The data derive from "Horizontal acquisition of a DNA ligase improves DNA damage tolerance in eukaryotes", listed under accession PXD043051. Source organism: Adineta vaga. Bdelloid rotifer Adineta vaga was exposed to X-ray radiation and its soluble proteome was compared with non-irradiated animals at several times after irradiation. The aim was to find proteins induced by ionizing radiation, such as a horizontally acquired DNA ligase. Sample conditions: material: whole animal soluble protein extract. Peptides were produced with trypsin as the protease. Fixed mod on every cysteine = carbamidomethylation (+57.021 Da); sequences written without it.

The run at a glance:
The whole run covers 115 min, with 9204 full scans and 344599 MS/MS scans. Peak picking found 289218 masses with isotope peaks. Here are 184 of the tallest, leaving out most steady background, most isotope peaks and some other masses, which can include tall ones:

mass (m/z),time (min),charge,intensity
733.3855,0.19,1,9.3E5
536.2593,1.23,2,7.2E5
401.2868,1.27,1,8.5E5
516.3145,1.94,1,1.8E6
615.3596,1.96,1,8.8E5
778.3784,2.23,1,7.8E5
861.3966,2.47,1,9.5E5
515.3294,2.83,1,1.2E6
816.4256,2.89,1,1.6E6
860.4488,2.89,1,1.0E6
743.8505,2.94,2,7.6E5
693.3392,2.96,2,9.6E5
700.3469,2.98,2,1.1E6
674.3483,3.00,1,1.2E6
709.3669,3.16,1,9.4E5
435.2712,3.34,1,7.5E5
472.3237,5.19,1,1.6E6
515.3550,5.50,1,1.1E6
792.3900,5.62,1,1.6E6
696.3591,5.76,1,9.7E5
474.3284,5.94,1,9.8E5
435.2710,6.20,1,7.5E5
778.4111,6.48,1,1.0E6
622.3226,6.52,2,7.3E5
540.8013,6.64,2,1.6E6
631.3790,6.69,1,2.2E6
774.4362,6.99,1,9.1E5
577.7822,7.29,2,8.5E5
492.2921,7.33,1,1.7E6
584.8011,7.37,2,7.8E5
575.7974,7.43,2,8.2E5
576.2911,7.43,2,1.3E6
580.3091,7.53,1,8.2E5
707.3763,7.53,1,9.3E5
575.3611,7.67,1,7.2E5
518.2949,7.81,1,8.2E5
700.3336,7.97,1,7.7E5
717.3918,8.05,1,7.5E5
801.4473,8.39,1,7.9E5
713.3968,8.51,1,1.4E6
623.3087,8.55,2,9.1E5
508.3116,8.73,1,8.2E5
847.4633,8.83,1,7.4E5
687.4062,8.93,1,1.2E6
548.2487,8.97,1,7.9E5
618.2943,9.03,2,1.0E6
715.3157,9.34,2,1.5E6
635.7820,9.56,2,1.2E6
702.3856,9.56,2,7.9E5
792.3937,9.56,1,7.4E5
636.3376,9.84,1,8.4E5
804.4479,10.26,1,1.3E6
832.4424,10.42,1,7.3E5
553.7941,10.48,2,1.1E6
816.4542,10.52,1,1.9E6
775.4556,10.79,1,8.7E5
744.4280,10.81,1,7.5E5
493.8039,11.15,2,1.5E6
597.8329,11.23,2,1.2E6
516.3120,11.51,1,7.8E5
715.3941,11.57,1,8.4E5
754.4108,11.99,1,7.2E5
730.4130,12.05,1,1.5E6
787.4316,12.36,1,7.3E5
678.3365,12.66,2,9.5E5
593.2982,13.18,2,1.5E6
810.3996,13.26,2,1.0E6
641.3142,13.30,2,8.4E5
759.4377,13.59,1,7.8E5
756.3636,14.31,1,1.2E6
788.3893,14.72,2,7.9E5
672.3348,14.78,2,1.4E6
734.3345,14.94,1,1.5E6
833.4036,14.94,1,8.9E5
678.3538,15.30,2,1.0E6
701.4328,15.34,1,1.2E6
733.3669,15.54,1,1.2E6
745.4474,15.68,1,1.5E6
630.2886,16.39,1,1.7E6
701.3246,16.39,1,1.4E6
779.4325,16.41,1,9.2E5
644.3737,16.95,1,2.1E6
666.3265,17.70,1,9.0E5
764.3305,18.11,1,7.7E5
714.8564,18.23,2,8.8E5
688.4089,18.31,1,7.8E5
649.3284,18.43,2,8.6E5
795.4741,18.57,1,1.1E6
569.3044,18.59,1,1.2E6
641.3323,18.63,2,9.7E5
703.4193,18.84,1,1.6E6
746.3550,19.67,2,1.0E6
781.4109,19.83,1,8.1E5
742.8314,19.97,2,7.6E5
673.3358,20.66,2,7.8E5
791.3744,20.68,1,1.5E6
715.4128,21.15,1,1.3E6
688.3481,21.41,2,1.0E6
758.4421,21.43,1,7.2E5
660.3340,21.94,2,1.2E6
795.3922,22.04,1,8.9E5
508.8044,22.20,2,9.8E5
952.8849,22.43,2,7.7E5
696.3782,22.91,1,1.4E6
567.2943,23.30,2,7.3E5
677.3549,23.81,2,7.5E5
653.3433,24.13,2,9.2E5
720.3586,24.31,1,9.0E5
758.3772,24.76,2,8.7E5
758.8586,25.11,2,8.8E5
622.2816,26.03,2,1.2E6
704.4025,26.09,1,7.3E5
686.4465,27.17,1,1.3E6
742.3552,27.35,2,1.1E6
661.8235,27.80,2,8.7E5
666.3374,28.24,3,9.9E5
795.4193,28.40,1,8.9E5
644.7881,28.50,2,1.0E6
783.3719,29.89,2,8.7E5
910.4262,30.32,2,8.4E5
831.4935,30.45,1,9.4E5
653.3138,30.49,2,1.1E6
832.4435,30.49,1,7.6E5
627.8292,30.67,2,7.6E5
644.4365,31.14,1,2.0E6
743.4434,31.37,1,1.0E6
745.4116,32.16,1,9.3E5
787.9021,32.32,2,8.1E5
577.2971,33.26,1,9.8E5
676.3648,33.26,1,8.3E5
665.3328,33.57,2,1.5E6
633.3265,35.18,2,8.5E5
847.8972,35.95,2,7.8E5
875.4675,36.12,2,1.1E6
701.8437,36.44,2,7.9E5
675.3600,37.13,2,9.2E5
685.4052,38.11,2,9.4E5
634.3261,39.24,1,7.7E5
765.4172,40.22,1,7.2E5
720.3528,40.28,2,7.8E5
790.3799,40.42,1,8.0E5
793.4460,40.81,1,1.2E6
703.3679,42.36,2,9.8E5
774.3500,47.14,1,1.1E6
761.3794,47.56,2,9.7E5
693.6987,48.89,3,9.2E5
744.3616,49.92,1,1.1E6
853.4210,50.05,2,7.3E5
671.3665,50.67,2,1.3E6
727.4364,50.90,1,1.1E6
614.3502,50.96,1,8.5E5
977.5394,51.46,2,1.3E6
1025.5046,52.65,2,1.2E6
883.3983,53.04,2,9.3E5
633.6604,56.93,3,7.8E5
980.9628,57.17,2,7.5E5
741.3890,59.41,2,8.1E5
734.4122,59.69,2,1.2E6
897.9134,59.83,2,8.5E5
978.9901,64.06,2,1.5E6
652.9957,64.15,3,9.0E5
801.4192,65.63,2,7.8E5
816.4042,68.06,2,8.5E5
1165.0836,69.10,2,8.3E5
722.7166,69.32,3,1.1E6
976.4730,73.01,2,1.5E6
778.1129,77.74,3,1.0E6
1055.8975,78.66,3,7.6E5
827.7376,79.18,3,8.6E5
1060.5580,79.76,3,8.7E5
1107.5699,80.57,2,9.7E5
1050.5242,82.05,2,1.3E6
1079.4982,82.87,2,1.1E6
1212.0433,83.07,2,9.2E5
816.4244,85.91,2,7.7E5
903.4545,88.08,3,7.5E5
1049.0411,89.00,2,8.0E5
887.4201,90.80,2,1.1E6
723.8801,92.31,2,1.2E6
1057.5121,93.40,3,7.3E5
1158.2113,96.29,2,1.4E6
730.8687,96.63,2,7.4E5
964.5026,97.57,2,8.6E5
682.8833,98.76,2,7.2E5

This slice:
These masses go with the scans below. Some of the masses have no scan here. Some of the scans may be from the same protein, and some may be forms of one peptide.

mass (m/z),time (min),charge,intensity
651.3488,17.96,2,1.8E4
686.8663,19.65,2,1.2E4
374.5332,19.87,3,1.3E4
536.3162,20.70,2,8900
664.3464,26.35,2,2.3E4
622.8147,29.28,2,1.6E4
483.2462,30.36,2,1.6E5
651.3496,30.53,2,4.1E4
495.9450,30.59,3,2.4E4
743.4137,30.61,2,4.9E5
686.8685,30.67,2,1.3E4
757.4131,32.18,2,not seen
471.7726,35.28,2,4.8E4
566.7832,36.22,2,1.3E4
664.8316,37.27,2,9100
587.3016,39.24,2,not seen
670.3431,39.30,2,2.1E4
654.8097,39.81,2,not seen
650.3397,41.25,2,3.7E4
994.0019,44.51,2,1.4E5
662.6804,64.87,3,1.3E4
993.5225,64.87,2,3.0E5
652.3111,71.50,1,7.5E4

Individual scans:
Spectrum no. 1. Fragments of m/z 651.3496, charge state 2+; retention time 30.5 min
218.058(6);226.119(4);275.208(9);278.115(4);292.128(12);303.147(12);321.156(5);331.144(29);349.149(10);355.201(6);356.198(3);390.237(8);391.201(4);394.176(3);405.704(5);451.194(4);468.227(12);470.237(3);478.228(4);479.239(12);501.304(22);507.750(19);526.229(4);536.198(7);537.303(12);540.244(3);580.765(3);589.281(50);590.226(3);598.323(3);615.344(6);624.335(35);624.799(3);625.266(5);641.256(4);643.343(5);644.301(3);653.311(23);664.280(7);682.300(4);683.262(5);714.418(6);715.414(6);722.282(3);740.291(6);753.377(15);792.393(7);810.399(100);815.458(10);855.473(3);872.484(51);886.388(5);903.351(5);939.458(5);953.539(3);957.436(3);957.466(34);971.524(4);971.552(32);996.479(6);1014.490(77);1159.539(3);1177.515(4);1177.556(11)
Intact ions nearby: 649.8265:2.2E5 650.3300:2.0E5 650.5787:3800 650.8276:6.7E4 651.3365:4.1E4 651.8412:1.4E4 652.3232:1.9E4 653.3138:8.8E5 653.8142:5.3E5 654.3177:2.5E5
Peak annotations:
y2 275.208
y4 501.304
y5 615.344
y6 714.418
y7 815.458
y8 872.484
y9 971.552
b2 218.058
b3 331.144
y5-NH3 598.323
y9-H2O 953.539
a3 303.147
internal-PEK 355.201
Putative peptide: CGIVGTVNPEKK
Match confidence: confident, 99%
Protein: Superoxide dismutase [Cu-Zn] (OXD698_LOCUS3272, A0A818JKV8, Adineta steineri)

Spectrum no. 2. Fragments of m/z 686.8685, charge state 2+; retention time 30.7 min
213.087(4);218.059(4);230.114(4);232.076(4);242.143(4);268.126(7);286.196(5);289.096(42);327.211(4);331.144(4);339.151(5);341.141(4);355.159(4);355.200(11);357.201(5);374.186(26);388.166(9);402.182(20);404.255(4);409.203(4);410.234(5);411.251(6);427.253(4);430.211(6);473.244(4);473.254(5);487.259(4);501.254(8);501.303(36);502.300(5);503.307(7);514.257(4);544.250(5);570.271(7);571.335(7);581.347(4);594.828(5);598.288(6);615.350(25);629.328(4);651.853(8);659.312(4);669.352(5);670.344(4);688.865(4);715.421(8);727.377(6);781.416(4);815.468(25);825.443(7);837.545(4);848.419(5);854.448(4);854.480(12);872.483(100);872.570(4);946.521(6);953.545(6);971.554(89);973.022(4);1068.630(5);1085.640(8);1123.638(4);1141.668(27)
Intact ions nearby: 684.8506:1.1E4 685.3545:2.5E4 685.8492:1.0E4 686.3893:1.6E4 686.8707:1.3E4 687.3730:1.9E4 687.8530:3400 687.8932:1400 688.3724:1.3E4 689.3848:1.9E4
Against scan 1, this peptide measures about 71.04 Da heavier. Shared peaks include scan 1's y4, y5, y7, y8 and y9. Shifted by that mass: that scan's b2 to 289.096 (b3 here), b3 to 402.182 (b4 here).
Peak annotations:
y3 404.255
y4 501.303
y5 615.350
y7 815.468
y8 872.483
y9 971.554
y11 1141.668
y11++ 571.335
b2 232.076
b3 289.096
b4 402.182
b5 501.254
b7 659.312
y8-H2O 854.480
y9-H2O 953.545
y11-H2O 1123.638
a4 374.186
a5 473.254
internal-CG 218.059
internal-CGI 331.144
internal-PEK 355.200
internal-CGIV 430.211
Putative peptide: ACGIVGTVNPEKK
Match confidence: confident, 99%
Protein: Superoxide dismutase [Cu-Zn] (OXD698_LOCUS3272, A0A818JKV8, Adineta steineri)

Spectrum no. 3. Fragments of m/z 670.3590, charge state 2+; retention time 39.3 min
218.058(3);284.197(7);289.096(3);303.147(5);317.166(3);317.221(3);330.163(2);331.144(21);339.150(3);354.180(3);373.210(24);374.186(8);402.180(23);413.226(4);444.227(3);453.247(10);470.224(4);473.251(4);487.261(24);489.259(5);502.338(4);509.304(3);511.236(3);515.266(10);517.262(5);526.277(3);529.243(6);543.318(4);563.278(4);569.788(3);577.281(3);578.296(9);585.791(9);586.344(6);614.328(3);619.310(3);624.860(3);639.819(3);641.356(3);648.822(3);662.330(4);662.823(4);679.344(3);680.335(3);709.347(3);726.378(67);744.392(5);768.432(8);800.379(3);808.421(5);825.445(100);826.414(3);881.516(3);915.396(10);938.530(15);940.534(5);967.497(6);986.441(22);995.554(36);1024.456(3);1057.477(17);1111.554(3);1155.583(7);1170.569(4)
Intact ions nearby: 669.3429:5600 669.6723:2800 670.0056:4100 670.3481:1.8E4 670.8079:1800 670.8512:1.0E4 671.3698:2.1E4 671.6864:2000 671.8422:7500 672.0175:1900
Peak annotations:
y3 373.210
y7 726.378
y8 825.445
y8++ 413.226
y9 938.530
y10 995.554
y11 1155.583
y11++ 578.296
b4 402.180
b5 515.266
b6 614.328
b10 967.497
y4-NH3 470.224
y7-NH3 709.347
y8-NH3 808.421
y11-NH3++ 569.788
a3 317.166
a4 374.186
internal-CG 218.058
internal-ACG 289.096
internal-CGI 331.144
Putative peptide: LACGIVGT[-18.0106]VNPEK
Match confidence: probable, 85%
Protein: Superoxide dismutase [Cu-Zn] (OXD698_LOCUS3272, A0A818JKV8, Adineta steineri)

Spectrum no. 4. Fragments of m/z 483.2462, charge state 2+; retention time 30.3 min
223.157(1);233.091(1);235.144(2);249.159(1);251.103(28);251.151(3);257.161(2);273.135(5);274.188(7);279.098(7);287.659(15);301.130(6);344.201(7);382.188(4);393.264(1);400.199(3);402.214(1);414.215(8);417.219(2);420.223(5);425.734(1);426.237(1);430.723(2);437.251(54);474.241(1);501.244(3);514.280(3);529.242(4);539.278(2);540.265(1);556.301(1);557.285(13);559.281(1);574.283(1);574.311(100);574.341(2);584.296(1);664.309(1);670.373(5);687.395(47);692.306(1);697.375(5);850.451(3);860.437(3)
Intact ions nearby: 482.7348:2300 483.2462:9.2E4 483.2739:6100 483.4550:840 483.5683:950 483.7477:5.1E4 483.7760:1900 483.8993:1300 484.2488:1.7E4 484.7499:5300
Peak annotations:
y2 274.188
y3 437.251
y4 574.311
y4++ 287.659
y5 687.395
y5++ 344.201
y6 850.451
y6++ 425.734
b2 279.098
b4 529.242
b5 692.306
y2-NH3 257.161
y3-NH3 420.223
y4-H2O 556.301
y4-NH3 557.285
y5-NH3 670.373
y6-NH3++ 417.219
a2 251.103
a4 501.244
a5 664.309
parent-H2O++ 474.241
internal-LH-CO 223.157
internal-LH 251.151
internal-HY-CO 273.135
internal-HY 301.130
internal-HYV 400.199
internal-YLH 414.215
Putative peptide: DYLHYVR
Match confidence: confident, 99%
Protein: Small ribosomal subunit protein uS17 (EDS130_LOCUS11834, A0A814CC65, Adineta ricciae)

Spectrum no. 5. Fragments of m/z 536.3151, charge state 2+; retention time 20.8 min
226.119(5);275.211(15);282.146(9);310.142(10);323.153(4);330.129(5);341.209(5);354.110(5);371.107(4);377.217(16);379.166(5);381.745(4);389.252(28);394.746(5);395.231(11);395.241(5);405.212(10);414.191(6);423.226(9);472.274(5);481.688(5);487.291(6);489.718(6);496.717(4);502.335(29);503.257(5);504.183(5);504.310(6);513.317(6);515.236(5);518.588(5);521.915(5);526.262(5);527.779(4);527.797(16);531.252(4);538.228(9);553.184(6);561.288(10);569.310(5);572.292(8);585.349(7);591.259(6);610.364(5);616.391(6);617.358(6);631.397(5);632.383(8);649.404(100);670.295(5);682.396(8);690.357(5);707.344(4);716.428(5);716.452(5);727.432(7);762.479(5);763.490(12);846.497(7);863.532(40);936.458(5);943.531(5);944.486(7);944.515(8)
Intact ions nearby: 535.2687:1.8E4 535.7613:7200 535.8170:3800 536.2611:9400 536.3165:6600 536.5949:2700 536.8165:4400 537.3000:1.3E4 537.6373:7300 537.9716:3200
Peak annotations:
y2 275.211
y3 389.252
y4 502.335
y5 649.404
y6 762.479
y6++ 381.745
y7 863.532
b3 310.142
b4 423.226
y5-NH3 632.383
y7-NH3 846.497
b4-H2O 405.212
a3 282.146
a4 395.231
parent-NH3++ 527.797
Putative peptide: [-17.0265]-QPTIFLNKK
Match confidence: confident, 99%
Protein: Small ribosomal subunit protein uS17 (EDS130_LOCUS11834, A0A814CC65, Adineta ricciae)

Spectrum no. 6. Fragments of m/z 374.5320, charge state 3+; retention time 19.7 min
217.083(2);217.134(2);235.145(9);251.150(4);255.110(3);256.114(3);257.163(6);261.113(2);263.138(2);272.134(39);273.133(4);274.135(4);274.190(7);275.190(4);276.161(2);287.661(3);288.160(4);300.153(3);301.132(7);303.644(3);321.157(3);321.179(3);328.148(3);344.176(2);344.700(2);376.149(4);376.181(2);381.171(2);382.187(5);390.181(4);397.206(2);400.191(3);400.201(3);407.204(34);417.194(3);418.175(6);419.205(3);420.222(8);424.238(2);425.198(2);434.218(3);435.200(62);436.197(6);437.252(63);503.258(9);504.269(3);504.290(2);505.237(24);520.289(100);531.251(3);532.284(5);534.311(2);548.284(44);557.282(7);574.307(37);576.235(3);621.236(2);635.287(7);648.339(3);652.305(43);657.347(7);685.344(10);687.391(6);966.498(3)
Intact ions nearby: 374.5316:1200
Compared with scan 4, the neutral mass is about 156.10 Da heavier. The peaks in common include scan 4's y2, y3, y4, y4++ and y5. Moved by the same mass: scan 4's b2 to 435.200 (b3 here), b4 to 685.344 (b5 here).
Peak annotations:
y2 274.190
y3 437.252
y4 574.307
y4++ 287.661
y5 687.391
b2 272.134
b3 435.200
b4 548.284
b5 685.344
y2-NH3 257.163
y3-NH3 420.222
y4-NH3 557.282
b2-NH3 255.110
b3-H2O 417.194
b3-NH3 418.175
b4-NH3 531.251
a3 407.204
a4 520.289
a5 657.347
internal-YV-CO 235.145
internal-LH 251.150
internal-YV 263.138
internal-HY-CO 273.133
internal-HY 301.132
internal-HYV 400.201
Putative peptide: RDYLHYVR
Match confidence: confident, 99%
Protein: Small ribosomal subunit protein uS17 (EDS130_LOCUS11834, A0A814CC65, Adineta ricciae)

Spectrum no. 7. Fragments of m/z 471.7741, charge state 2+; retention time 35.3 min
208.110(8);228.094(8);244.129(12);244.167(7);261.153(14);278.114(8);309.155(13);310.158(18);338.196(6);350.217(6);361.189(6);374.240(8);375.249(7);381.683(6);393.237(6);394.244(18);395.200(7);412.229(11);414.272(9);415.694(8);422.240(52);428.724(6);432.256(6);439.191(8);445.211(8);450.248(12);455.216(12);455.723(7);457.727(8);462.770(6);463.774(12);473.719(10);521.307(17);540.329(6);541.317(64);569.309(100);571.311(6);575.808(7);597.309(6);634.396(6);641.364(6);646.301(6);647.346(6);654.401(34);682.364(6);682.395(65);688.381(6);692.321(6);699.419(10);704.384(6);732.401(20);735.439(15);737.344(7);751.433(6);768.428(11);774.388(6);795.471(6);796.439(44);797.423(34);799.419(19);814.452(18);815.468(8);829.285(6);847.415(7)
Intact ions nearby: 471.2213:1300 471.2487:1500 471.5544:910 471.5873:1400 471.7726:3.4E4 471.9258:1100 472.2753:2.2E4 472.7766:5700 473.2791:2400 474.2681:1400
Peak annotations:
y2 261.153
y3 374.240
y4 521.307
y5 634.396
b3 309.155
b4 422.240
b5 569.309
b6 682.395
b7 796.439
y2-NH3 244.129
y6-H2O 699.419
y6-H2O++ 350.217
b2-H2O 208.110
a4 394.244
a5 541.317
a6 654.401
parent-H2O++ 462.770
Putative peptide: QPT[-18.0106]IFLNK
Match confidence: possible, 45%
Protein: Small ribosomal subunit protein uS17 (EDS130_LOCUS11834, A0A814CC65, Adineta ricciae), if the peptide is right

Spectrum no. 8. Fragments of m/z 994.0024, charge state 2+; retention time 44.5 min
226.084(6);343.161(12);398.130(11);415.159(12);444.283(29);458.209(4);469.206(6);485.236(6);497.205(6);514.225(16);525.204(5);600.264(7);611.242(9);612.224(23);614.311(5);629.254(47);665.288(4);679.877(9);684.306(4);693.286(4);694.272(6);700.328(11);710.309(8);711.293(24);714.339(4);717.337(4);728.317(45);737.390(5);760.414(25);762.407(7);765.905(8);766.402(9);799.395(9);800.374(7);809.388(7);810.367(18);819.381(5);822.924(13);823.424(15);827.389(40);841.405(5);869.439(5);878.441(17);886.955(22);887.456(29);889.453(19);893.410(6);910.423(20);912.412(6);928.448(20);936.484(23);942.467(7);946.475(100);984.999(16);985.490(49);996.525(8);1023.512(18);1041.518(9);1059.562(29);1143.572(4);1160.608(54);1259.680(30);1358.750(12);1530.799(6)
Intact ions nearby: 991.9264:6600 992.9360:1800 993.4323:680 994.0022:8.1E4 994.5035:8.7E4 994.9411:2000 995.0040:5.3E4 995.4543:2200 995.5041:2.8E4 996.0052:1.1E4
Peak annotations:
y4 444.283
y6 760.414
y7 889.453
y8 946.475
y9 1059.562
y10 1160.608
y11 1259.680
y12 1358.750
y12++ 679.877
y13++ 737.390
y14 1530.799
y14++ 765.905
b3 343.161
y10-NH3 1143.572
parent-NH3++ 984.999
y14++ iso1 766.402
Putative peptide: DVQIGDVVTIGECRPLSK with an M+1 precursor
Match confidence: unlikely, 15%
Other contenders: DVQ[+0.9840]IGDVVTIGECRPLSK - unlikely, 10%
Protein: Small ribosomal subunit protein uS17 (EDS130_LOCUS11834, A0A814CC65, Adineta ricciae), if the peptide is right

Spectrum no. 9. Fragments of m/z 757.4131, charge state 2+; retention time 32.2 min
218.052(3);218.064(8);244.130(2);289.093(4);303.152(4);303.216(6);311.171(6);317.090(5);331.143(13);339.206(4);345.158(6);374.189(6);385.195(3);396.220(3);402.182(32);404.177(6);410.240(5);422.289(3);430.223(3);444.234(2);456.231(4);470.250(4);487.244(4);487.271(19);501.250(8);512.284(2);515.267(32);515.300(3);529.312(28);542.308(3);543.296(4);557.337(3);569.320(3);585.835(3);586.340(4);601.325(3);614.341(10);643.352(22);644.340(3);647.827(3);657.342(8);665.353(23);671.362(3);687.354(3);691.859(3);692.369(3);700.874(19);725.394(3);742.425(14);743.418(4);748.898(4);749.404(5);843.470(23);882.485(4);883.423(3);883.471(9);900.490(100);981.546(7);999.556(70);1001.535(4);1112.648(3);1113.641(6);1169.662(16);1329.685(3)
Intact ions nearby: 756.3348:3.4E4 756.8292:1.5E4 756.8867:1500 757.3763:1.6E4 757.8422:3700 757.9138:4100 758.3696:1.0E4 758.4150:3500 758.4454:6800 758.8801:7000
Against scan 3, this peptide measures about 174.11 Da heavier. Recurring here: scan 3's b4, b5 and b6. Moved by the same mass: that scan's y7 to 900.490 (y8 here), y8 to 999.556 (y9 here), y9 to 1112.648 (y10 here), y10 to 1169.662 (y11 here), y11 to 1329.685 (y12 here).
Peak annotations:
y4 529.312
y5 643.352
y6 742.425
y7 843.470
y8 900.490
y9 999.556
y10 1112.648
y11 1169.662
y12 1329.685
y12++ 665.353
y13++ 700.874
b3 345.158
b4 402.182
b5 515.267
b6 614.341
b7 671.362
y4-NH3 512.284
y6-NH3 725.394
y8-H2O 882.485
y8-NH3 883.471
y9-H2O 981.546
y13-H2O++ 691.859
y13-NH3++ 692.369
a4 374.189
a6 586.340
parent-NH3++ 748.898
internal-CG 218.064
parent-NH3++ iso1 749.404
Putative peptide: LACGIVGTVNPEK[+27.9949]K
Match confidence: likely, 80%
Protein: Superoxide dismutase [Cu-Zn] (OXD698_LOCUS3272, A0A818JKV8, Adineta steineri), if the peptide is right

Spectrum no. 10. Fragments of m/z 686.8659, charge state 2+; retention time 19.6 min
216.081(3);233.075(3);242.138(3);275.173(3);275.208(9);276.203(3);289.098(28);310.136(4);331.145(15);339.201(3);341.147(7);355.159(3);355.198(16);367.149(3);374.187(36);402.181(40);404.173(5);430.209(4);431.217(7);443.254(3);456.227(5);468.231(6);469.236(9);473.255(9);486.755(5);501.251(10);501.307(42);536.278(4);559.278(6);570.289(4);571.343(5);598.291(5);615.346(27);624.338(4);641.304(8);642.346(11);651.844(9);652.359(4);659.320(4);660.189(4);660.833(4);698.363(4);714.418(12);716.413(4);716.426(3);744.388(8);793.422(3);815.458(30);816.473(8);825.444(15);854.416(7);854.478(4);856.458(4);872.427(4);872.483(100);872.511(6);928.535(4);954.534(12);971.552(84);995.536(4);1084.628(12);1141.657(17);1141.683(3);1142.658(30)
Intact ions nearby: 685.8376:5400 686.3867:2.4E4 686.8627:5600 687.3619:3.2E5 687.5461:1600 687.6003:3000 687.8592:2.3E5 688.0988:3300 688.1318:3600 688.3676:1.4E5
The same precursor as scan 2, but 11 min earlier. The peaks in common include that scan's b7, y4, y5, y7, y8, y9, y11 and y11++.
Peak annotations:
y2 275.208
y4 501.307
y5 615.346
y6 714.418
y7 815.458
y8 872.483
y9 971.552
y10 1084.628
y11 1141.657
y11++ 571.343
b3 289.098
b4 402.181
b5 501.251
b7 659.320
b9 872.427
y8-H2O 854.478
y9-NH3 954.534
y12-H2O++ 642.346
b7-H2O 641.304
b9-H2O 854.416
a4 374.187
a5 473.255
internal-CGI 331.145
internal-NPE 341.147
internal-PEK 355.198
internal-CGIV 430.209
Putative peptide: ACGIVGTVNPEKK
Match confidence: confident, 99%
Protein: Superoxide dismutase [Cu-Zn] (OXD698_LOCUS3272, A0A818JKV8, Adineta steineri)

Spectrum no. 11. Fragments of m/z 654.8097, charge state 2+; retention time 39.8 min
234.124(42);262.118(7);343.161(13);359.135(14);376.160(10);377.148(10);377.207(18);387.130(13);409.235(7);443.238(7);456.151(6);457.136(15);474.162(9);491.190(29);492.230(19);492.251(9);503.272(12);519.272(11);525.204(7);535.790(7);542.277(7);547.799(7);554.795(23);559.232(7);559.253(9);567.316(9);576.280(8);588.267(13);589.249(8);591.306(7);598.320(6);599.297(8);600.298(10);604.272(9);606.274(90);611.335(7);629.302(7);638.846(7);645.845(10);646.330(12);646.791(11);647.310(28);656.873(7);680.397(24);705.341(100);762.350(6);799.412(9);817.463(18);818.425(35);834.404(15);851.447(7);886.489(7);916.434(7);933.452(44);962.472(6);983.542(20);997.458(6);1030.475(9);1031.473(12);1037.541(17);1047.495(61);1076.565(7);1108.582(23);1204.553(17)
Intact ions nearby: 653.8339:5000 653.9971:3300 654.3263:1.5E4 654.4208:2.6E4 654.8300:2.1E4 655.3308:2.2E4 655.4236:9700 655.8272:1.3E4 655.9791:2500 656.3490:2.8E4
Peak annotations:
y6 705.341
y7 818.425
b3 376.160
b4 491.190
b5 604.272
b8 933.452
b9 1047.495
y5-H2O 600.298
y8-NH3 916.434
b3-NH3 359.135
b4-NH3 474.162
a5 576.280
Putative peptide: KCSDISIENDK
Match confidence: probable, 95%
Protein: protein xylosyltransferase (IZO911_LOCUS17025, A0A814G3F6, Adineta steineri)

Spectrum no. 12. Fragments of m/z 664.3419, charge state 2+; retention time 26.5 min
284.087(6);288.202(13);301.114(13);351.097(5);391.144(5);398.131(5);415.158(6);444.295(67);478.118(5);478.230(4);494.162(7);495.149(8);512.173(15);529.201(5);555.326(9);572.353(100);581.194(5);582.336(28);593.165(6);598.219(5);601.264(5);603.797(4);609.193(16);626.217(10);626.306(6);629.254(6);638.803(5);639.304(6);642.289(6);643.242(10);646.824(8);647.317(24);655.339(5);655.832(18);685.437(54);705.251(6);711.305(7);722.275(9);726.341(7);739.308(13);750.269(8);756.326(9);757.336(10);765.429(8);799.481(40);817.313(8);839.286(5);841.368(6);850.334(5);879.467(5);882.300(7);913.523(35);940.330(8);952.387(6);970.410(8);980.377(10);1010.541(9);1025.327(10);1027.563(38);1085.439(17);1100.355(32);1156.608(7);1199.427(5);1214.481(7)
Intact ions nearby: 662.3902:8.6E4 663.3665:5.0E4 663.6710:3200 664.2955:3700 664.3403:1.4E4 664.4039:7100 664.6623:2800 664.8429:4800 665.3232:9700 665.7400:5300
Peak annotations:
y2 288.202
y4 444.295
y5 572.353
y6 685.437
y7 799.481
y8 913.523
y9 1027.563
y10 1156.608
b3 301.114
b4 415.158
b5 529.201
b6 643.242
b7 756.326
y5-NH3 555.326
y9-NH3 1010.541
b3-NH3 284.087
b4-NH3 398.131
b5-NH3 512.173
b6-NH3 626.217
b7-NH3 739.308
parent-H2O++ 655.339
parent-NH3++ 655.832
Putative peptide: NGENNNIQGVIR
Match confidence: confident, 99%
Protein: Superoxide dismutase [Cu-Zn] (OXD698_LOCUS3272, A0A818JKV8, Adineta steineri)

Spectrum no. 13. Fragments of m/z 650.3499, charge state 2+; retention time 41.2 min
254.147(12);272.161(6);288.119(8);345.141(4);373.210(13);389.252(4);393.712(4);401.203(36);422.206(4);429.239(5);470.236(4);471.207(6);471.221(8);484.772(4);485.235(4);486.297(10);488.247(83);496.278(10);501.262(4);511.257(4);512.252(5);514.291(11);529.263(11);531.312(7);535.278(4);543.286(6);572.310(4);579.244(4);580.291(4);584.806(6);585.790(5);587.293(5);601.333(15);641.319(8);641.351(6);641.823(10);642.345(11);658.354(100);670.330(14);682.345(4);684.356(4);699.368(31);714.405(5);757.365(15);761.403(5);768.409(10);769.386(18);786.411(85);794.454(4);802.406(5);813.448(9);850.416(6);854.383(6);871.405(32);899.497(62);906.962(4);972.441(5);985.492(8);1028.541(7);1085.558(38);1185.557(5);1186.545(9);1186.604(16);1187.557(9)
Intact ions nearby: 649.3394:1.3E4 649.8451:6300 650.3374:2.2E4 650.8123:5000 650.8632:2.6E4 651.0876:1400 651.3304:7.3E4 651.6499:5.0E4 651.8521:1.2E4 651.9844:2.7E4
Peak annotations:
y4 488.247
y5 601.333
y6 658.354
y7 786.411
y7++ 393.712
y8 899.497
y9 1028.541
y10 1085.558
y10++ 543.286
y11 1186.604
b3 272.161
b4 401.203
b5 514.291
b6 642.345
b7 699.368
y4-H2O 470.236
y4-NH3 471.221
y6-NH3 641.319
y7-H2O 768.409
y7-NH3 769.386
y11-H2O++ 584.806
b3-H2O 254.147
b5-H2O 496.278
b7-NH3 682.345
b8-H2O 794.454
a4 373.210
parent-H2O++ 641.351
internal-TGE 288.119
Putative peptide: ITGELQGLPTDR
Match confidence: confident, 99%
Protein: Superoxide dismutase [Cu-Zn] (OXD698_LOCUS3272, A0A818JKV8, Adineta steineri)

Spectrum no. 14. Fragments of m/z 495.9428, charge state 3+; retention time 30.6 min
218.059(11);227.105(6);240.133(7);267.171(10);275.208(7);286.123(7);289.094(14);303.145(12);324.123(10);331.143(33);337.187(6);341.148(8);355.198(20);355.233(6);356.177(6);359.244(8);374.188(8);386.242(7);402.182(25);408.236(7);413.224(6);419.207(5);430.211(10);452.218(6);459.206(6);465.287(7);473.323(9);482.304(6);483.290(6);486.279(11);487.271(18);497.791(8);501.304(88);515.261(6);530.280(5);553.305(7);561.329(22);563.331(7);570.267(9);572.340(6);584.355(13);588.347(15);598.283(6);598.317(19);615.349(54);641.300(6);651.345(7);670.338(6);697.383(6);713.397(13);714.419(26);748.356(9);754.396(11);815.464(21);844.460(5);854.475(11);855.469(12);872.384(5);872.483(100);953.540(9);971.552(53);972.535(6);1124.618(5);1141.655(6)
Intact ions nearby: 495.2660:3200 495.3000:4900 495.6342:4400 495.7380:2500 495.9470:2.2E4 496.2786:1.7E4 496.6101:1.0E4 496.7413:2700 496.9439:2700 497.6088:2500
Relative to scan 2, the neutral mass is about 113.08 Da heavier. The peaks in common include scan 2's y4, y5, y7, y8, y9 and y11. Shifted by that mass: that scan's b3 to 402.182 (b4 here), b4 to 515.261 (b5 here).
Peak annotations:
y2 275.208
y4 501.304
y5 615.349
y6 714.419
y7 815.464
y7++ 408.236
y8 872.483
y9 971.552
y9++ 486.279
y11 1141.655
y12++ 651.345
b4 402.182
b5 515.261
y3-H2O 386.242
y4-H2O 483.290
y5-NH3 598.317
y6-NH3 697.383
y8-H2O 854.475
y9-H2O 953.540
y11-NH3 1124.618
b8-H2O 754.396
a4 374.188
a5 487.271
internal-CG 218.059
internal-ACG 289.094
internal-CGI 331.143
internal-PEK-H2O 337.187
internal-NPE 341.148
internal-PEK 355.198
internal-CGIV 430.211
Putative peptide: LACGIVGTVNPEKK
Match confidence: confident, 99%
Protein: Superoxide dismutase [Cu-Zn] (OXD698_LOCUS3272, A0A818JKV8, Adineta steineri)

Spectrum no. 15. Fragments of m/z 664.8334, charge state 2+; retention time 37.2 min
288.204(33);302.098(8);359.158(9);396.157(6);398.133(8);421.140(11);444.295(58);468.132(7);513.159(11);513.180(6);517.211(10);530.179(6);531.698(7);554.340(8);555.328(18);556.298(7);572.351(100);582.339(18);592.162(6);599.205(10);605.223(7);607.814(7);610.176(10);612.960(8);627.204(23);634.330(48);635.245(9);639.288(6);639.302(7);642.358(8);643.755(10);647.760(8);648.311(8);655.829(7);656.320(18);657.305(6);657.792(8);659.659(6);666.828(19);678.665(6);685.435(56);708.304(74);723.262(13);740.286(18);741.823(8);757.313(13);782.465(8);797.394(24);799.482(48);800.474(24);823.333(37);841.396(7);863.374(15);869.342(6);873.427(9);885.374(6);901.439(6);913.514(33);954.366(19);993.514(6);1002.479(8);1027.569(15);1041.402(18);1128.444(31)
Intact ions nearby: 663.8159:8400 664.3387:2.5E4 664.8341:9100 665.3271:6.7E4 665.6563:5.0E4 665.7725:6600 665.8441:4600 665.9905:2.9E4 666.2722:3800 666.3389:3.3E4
Against scan 12, the neutral mass is about 0.98 Da heavier. Recurring here: that scan's y2, y4, y5, y6, y7, y8 and y9. Moved by the same mass: that scan's b3 to 302.098, b5 to 530.179, b7 to 757.313.
Peak annotations:
y2 288.204
y4 444.295
y5 572.351
y6 685.435
y7 799.482
y8 913.514
y9 1027.569
b3 302.098
b5 530.179
b7 757.313
b8 885.374
y5-NH3 555.328
y7-NH3 782.465
b4-H2O 398.133
b5-NH3 513.159
b6-NH3 627.204
b7-NH3 740.286
parent-H2O++ 655.829
parent-NH3++ 656.320
Putative peptide: N[+0.9840]GENNNIQGVIR
Match confidence: confident, 98%
Protein: Superoxide dismutase [Cu-Zn] (OXD698_LOCUS3272, A0A818JKV8, Adineta steineri)

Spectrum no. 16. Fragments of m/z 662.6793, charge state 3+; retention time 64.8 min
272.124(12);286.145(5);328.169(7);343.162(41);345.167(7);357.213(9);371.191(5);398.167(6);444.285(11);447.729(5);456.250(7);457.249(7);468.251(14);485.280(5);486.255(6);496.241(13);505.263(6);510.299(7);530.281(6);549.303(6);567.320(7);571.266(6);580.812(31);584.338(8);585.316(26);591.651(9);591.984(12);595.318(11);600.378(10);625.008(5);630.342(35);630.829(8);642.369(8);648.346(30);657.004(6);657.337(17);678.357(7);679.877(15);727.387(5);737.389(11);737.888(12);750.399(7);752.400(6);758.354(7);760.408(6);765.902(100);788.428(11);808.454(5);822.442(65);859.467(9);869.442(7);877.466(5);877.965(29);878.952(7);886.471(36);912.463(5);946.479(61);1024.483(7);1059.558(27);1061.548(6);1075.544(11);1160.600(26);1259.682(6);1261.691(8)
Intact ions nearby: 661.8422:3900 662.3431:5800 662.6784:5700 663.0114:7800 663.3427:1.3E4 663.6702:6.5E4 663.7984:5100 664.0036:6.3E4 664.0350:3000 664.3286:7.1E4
Peak annotations:
y4 444.285
y5 600.378
y6 760.408
y8 946.479
y9 1059.558
y9++ 530.281
y10 1160.600
y10++ 580.812
y11 1259.682
y11++ 630.342
y12++ 679.877
y13++ 737.389
y14++ 765.902
y15++ 822.442
y16++ 886.471
b3 343.162
b4 456.250
y16-H2O++ 877.466
y16-NH3++ 877.965
b5-NH3 496.241
parent-NH3+++ 657.004
internal-GDV 272.124
internal-GDVV 371.191
y13++ iso1 737.888
Putative peptide: DVQIGDVVTIGECRPLSK
Match confidence: confident, 99%
Protein: Small ribosomal subunit protein uS17 (EDS130_LOCUS11834, A0A814CC65, Adineta ricciae)

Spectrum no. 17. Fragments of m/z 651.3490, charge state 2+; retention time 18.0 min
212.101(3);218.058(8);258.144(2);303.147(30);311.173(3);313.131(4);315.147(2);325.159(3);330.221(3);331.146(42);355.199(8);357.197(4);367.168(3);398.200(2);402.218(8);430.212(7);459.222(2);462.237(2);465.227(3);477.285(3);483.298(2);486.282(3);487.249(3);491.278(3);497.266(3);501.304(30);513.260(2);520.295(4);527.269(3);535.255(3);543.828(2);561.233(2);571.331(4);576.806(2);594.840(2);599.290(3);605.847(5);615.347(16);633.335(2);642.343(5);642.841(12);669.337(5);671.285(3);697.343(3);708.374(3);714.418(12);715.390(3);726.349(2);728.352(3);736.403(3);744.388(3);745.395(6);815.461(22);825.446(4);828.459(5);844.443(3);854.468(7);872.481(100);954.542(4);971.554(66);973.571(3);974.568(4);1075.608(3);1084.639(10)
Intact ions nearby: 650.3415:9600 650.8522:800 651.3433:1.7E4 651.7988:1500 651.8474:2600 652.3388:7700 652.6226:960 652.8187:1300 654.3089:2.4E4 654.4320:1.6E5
Same precursor as scan 1, but 13 min earlier. Shared peaks include that scan's b2, b3, y4, y5, y6, y7, y8 and y9.
Peak annotations:
y4 501.304
y5 615.347
y6 714.418
y7 815.461
y8 872.481
y9 971.554
y9++ 486.282
y10 1084.639
y11++ 571.331
b2 218.058
b3 331.146
b4 430.212
y4-H2O 483.298
y8-H2O 854.468
y9-NH3 954.542
b3-H2O 313.131
b7-H2O 669.337
a3 303.147
a4 402.218
parent-H2O++ 642.343
parent-NH3++ 642.841
internal-NP 212.101
internal-EK 258.144
internal-VNP 311.173
internal-PEK 355.199
Putative peptide: CGIVGTVNPEKK
Match confidence: confident, 99%
Protein: Superoxide dismutase [Cu-Zn] (OXD698_LOCUS3272, A0A818JKV8, Adineta steineri)

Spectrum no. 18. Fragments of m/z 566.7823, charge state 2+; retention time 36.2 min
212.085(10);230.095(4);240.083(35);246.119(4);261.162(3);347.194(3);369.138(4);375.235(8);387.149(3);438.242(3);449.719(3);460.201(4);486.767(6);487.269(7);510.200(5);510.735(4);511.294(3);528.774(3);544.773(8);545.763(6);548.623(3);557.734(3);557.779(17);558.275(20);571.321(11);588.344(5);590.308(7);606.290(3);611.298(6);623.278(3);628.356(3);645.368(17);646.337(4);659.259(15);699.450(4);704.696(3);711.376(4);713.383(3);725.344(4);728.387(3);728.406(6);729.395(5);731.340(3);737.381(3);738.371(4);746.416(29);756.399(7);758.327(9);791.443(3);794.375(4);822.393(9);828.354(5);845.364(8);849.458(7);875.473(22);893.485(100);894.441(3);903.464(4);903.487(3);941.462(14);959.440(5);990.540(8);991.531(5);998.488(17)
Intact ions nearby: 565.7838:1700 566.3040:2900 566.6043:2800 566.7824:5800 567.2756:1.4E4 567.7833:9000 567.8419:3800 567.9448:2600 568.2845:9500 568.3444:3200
Peak annotations: nothing assigned
Putative peptide: none found

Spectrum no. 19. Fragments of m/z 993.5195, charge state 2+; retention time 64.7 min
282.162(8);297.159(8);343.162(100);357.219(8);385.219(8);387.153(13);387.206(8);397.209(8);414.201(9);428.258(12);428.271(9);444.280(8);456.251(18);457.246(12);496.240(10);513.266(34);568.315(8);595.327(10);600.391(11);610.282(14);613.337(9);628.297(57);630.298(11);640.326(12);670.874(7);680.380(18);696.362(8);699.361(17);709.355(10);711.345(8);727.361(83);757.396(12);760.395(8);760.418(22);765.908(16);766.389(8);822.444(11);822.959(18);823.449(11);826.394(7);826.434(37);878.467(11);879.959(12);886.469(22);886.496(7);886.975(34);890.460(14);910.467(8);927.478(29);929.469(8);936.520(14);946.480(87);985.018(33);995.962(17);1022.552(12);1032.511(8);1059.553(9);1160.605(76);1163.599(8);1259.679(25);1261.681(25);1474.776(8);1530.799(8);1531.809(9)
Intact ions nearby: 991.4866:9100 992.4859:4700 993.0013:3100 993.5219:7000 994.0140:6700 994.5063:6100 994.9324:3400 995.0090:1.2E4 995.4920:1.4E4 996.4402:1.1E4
The same neutral mass as scan 16, in a different charge state and at about the same time. Shared peaks include scan 16's y6, y8, y9, y10, y11, y14++, y15++ and y16++.
Peak annotations:
y4 444.280
y5 600.391
y6 760.418
y8 946.480
y9 1059.553
y10 1160.605
y11 1259.679
y14 1530.799
y14++ 765.908
y15++ 822.444
y16++ 886.469
b3 343.162
b4 456.251
b5 513.266
b6 628.297
b7 727.361
b8 826.434
b9 927.478
y8-NH3 929.469
y12-H2O++ 670.874
y14-NH3++ 757.396
b5-NH3 496.240
b6-H2O 610.282
b7-H2O 709.355
b9-NH3 910.467
b10-H2O 1022.552
parent-NH3++ 985.018
internal-QIGD 414.201
y16++ iso1 886.975
y14 iso1 1531.809
Putative peptide: DVQIGDVVTIGECRPLSK
Match confidence: confident, 99%
Protein: Small ribosomal subunit protein uS17 (EDS130_LOCUS11834, A0A814CC65, Adineta ricciae)

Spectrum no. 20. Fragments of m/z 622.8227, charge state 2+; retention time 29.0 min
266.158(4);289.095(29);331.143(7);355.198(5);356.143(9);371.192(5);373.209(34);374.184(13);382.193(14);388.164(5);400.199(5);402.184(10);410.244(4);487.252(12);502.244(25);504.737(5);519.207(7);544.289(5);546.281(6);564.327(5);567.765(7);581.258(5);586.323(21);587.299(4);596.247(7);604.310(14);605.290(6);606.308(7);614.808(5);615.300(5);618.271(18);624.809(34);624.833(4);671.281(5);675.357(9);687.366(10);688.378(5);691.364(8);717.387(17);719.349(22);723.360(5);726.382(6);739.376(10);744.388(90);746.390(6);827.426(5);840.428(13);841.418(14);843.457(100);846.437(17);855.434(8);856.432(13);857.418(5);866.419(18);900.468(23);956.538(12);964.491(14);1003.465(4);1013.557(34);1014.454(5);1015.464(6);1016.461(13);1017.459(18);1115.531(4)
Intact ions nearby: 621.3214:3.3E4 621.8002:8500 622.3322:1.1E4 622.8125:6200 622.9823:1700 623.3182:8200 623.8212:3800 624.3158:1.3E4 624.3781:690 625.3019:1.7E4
Against scan 10, the neutral mass is about 128.09 Da lighter. Recurring here: that scan's b3 and b4. Moved by the same mass: that scan's y5 to 487.252 (y4 here), y6 to 586.323 (y5 here), y7 to 687.366 (y6 here), y8 to 744.388 (y7 here), y9 to 843.457 (y8 here).
Peak annotations:
y3 373.209
y4 487.252
y5 586.323
y6 687.366
y7 744.388
y8 843.457
y9 956.538
y10 1013.557
y11++ 587.299
b3 289.095
b4 402.184
y3-H2O 355.198
y7-H2O 726.382
a4 374.184
internal-CGI 331.143
Putative peptide: ACGIVGTVNPEK
Match confidence: confident, 99%
Protein: Superoxide dismutase [Cu-Zn] (OXD698_LOCUS3272, A0A818JKV8, Adineta steineri)

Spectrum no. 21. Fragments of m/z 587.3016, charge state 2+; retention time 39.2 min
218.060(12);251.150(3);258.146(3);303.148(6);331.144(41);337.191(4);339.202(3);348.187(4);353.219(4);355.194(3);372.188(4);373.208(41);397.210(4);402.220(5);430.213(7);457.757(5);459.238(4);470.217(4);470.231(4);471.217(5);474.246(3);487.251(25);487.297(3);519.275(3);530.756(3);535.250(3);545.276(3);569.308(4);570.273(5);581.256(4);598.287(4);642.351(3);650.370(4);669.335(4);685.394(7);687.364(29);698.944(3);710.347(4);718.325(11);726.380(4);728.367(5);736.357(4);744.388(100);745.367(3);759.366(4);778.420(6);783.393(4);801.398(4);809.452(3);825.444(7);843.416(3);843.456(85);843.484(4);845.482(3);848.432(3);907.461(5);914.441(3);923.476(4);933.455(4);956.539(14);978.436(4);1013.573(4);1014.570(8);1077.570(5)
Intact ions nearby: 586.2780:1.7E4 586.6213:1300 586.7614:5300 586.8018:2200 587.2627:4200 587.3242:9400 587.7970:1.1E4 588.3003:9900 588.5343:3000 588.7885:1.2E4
Compared with scan 20, the neutral mass is about 71.04 Da lighter. Shared peaks include that scan's y3, y4, y6, y7, y8, y9 and y10. Moved by the same mass: that scan's b3 to 218.060 (b2 here), b4 to 331.144 (b3 here).
Peak annotations:
y3 373.208
y4 487.251
y6 687.364
y7 744.388
y8 843.456
y9 956.539
y10 1013.573
b2 218.060
b3 331.144
b4 430.213
b8 801.398
y2-H2O 258.146
y3-H2O 355.194
y4-NH3 470.231
y7-H2O 726.380
y8-H2O 825.444
b6-H2O 570.273
b7-H2O 669.335
b8-H2O 783.393
a3 303.148
a4 402.220
internal-GTVN 372.188
Putative peptide: CGIVGTVNPEK
Match confidence: confident, 99%
Protein: Superoxide dismutase [Cu-Zn] (OXD698_LOCUS3272, A0A818JKV8, Adineta steineri)

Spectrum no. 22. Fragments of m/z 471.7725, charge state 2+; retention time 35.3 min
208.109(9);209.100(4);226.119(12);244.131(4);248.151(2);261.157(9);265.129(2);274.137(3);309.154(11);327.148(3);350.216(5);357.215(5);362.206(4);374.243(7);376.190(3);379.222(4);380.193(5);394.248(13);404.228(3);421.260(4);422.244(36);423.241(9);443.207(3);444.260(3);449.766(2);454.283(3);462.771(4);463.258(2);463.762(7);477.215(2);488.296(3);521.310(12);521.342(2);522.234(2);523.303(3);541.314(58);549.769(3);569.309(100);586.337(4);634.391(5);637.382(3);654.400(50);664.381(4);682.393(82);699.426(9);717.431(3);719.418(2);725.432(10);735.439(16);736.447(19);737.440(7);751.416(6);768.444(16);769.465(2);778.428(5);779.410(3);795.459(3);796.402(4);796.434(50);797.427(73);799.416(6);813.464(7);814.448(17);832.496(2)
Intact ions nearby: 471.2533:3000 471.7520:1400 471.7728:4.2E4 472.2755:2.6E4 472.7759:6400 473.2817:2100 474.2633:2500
Peak annotations:
y2 261.157
y3 374.243
y4 521.310
y5 634.391
y6 717.431
b2 226.119
b3 309.154
b4 422.244
b5 569.309
b6 682.393
b7 796.434
y2-NH3 244.131
y3-NH3 357.215
y6-H2O 699.426
y6-H2O++ 350.216
b2-H2O 208.109
b4-H2O 404.228
b6-H2O 664.381
b7-H2O 778.428
b7-NH3 779.410
a4 394.248
a5 541.314
a6 654.400
a7 768.444
parent-H2O++ 462.771
parent-NH3++ 463.258
Putative peptide: QPT[-18.0106]IFLNK
Match confidence: possible, 50%
Protein: Small ribosomal subunit protein uS17 (EDS130_LOCUS11834, A0A814CC65, Adineta ricciae), if the peptide is right

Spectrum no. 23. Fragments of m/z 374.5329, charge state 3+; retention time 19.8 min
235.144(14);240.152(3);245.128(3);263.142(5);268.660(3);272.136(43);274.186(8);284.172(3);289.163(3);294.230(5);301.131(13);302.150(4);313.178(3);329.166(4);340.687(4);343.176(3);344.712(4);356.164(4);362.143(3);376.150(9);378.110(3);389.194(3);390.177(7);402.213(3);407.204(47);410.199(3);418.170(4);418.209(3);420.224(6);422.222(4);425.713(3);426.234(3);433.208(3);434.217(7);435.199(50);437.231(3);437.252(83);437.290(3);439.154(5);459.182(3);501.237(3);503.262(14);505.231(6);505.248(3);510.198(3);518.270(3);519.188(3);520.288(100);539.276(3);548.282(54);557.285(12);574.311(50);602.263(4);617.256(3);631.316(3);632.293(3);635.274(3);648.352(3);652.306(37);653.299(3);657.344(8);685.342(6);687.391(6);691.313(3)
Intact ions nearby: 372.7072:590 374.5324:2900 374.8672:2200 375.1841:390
The same precursor as scan 6 and at about the same time. Recurring here: scan 6's b2, b3, b4, b5, y2, y3, y4 and y5.
Peak annotations:
y2 274.186
y3 437.252
y4 574.311
y5 687.391
b2 272.136
b3 435.199
b4 548.282
b5 685.342
b5++ 343.176
y3-NH3 420.224
y4-NH3 557.285
b3-NH3 418.170
a3 407.204
a4 520.288
a5 657.344
internal-YV-CO 235.144
internal-YV 263.142
internal-HY 301.131
Putative peptide: RDYLHYVR
Match confidence: confident, 99%
Protein: Small ribosomal subunit protein uS17 (EDS130_LOCUS11834, A0A814CC65, Adineta ricciae)

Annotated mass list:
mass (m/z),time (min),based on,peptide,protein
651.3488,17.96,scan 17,CGIVGTVNPEKK,Superoxide dismutase [Cu-Zn] (A0A818JKV8)
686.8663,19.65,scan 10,ACGIVGTVNPEKK,Superoxide dismutase [Cu-Zn] (A0A818JKV8)
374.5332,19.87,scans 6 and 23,RDYLHYVR,Small ribosomal subunit protein uS17 (A0A814CC65)
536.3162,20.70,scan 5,[-17.0265]-QPTIFLNKK,Small ribosomal subunit protein uS17 (A0A814CC65)
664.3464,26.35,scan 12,NGENNNIQGVIR,Superoxide dismutase [Cu-Zn] (A0A818JKV8)
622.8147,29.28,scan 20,ACGIVGTVNPEK,Superoxide dismutase [Cu-Zn] (A0A818JKV8)
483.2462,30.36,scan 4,DYLHYVR,Small ribosomal subunit protein uS17 (A0A814CC65)
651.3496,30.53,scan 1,CGIVGTVNPEKK,Superoxide dismutase [Cu-Zn] (A0A818JKV8)
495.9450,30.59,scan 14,LACGIVGTVNPEKK,Superoxide dismutase [Cu-Zn] (A0A818JKV8)
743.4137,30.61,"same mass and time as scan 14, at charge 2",LACGIVGTVNPEKK,Superoxide dismutase [Cu-Zn] (A0A818JKV8)
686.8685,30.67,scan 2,ACGIVGTVNPEKK,Superoxide dismutase [Cu-Zn] (A0A818JKV8)
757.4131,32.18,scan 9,LACGIVGTVNPEK[+27.9949]K (uncertain),"Superoxide dismutase [Cu-Zn] (A0A818JKV8), if the peptide is right"
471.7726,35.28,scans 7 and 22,QPT[-18.0106]IFLNK (uncertain),"Small ribosomal subunit protein uS17 (A0A814CC65), if the peptide is right"
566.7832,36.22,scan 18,unknown,-
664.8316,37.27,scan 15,N[+0.9840]GENNNIQGVIR,Superoxide dismutase [Cu-Zn] (A0A818JKV8)
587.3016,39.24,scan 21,CGIVGTVNPEK,Superoxide dismutase [Cu-Zn] (A0A818JKV8)
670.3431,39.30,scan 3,LACGIVGT[-18.0106]VNPEK,Superoxide dismutase [Cu-Zn] (A0A818JKV8)
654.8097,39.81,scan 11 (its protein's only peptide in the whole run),KCSDISIENDK,protein xylosyltransferase (A0A814G3F6) (rests on one peptide)
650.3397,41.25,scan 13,ITGELQGLPTDR,Superoxide dismutase [Cu-Zn] (A0A818JKV8)
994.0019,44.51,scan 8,DVQIGDVVTIGECRPLSK with an M+1 precursor (only a guess),"Small ribosomal subunit protein uS17 (A0A814CC65), if the peptide is right"
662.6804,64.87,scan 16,DVQIGDVVTIGECRPLSK,Small ribosomal subunit protein uS17 (A0A814CC65)
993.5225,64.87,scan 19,DVQIGDVVTIGECRPLSK,Small ribosomal subunit protein uS17 (A0A814CC65)
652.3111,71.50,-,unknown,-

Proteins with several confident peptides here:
- Scans 1, 2, 3, 10, 12, 13, 14, 15, 17, 20 and 21: 8 peptides of Superoxide dismutase [Cu-Zn] (OXD698_LOCUS3272, A0A818JKV8, Adineta steineri). These scans cover residues 176-189, 207-218 and 230-241 of its 356 residues. Scan 9 may belong here too.
- Scans 4, 5, 6, 16, 19 and 23: 4 peptides of Small ribosomal subunit protein uS17 (EDS130_LOCUS11834, A0A814CC65, Adineta ricciae). These scans cover residues 38-46, 115-122 and 144-161 of its 183 residues. Scans 7, 8 and 22 may belong here too.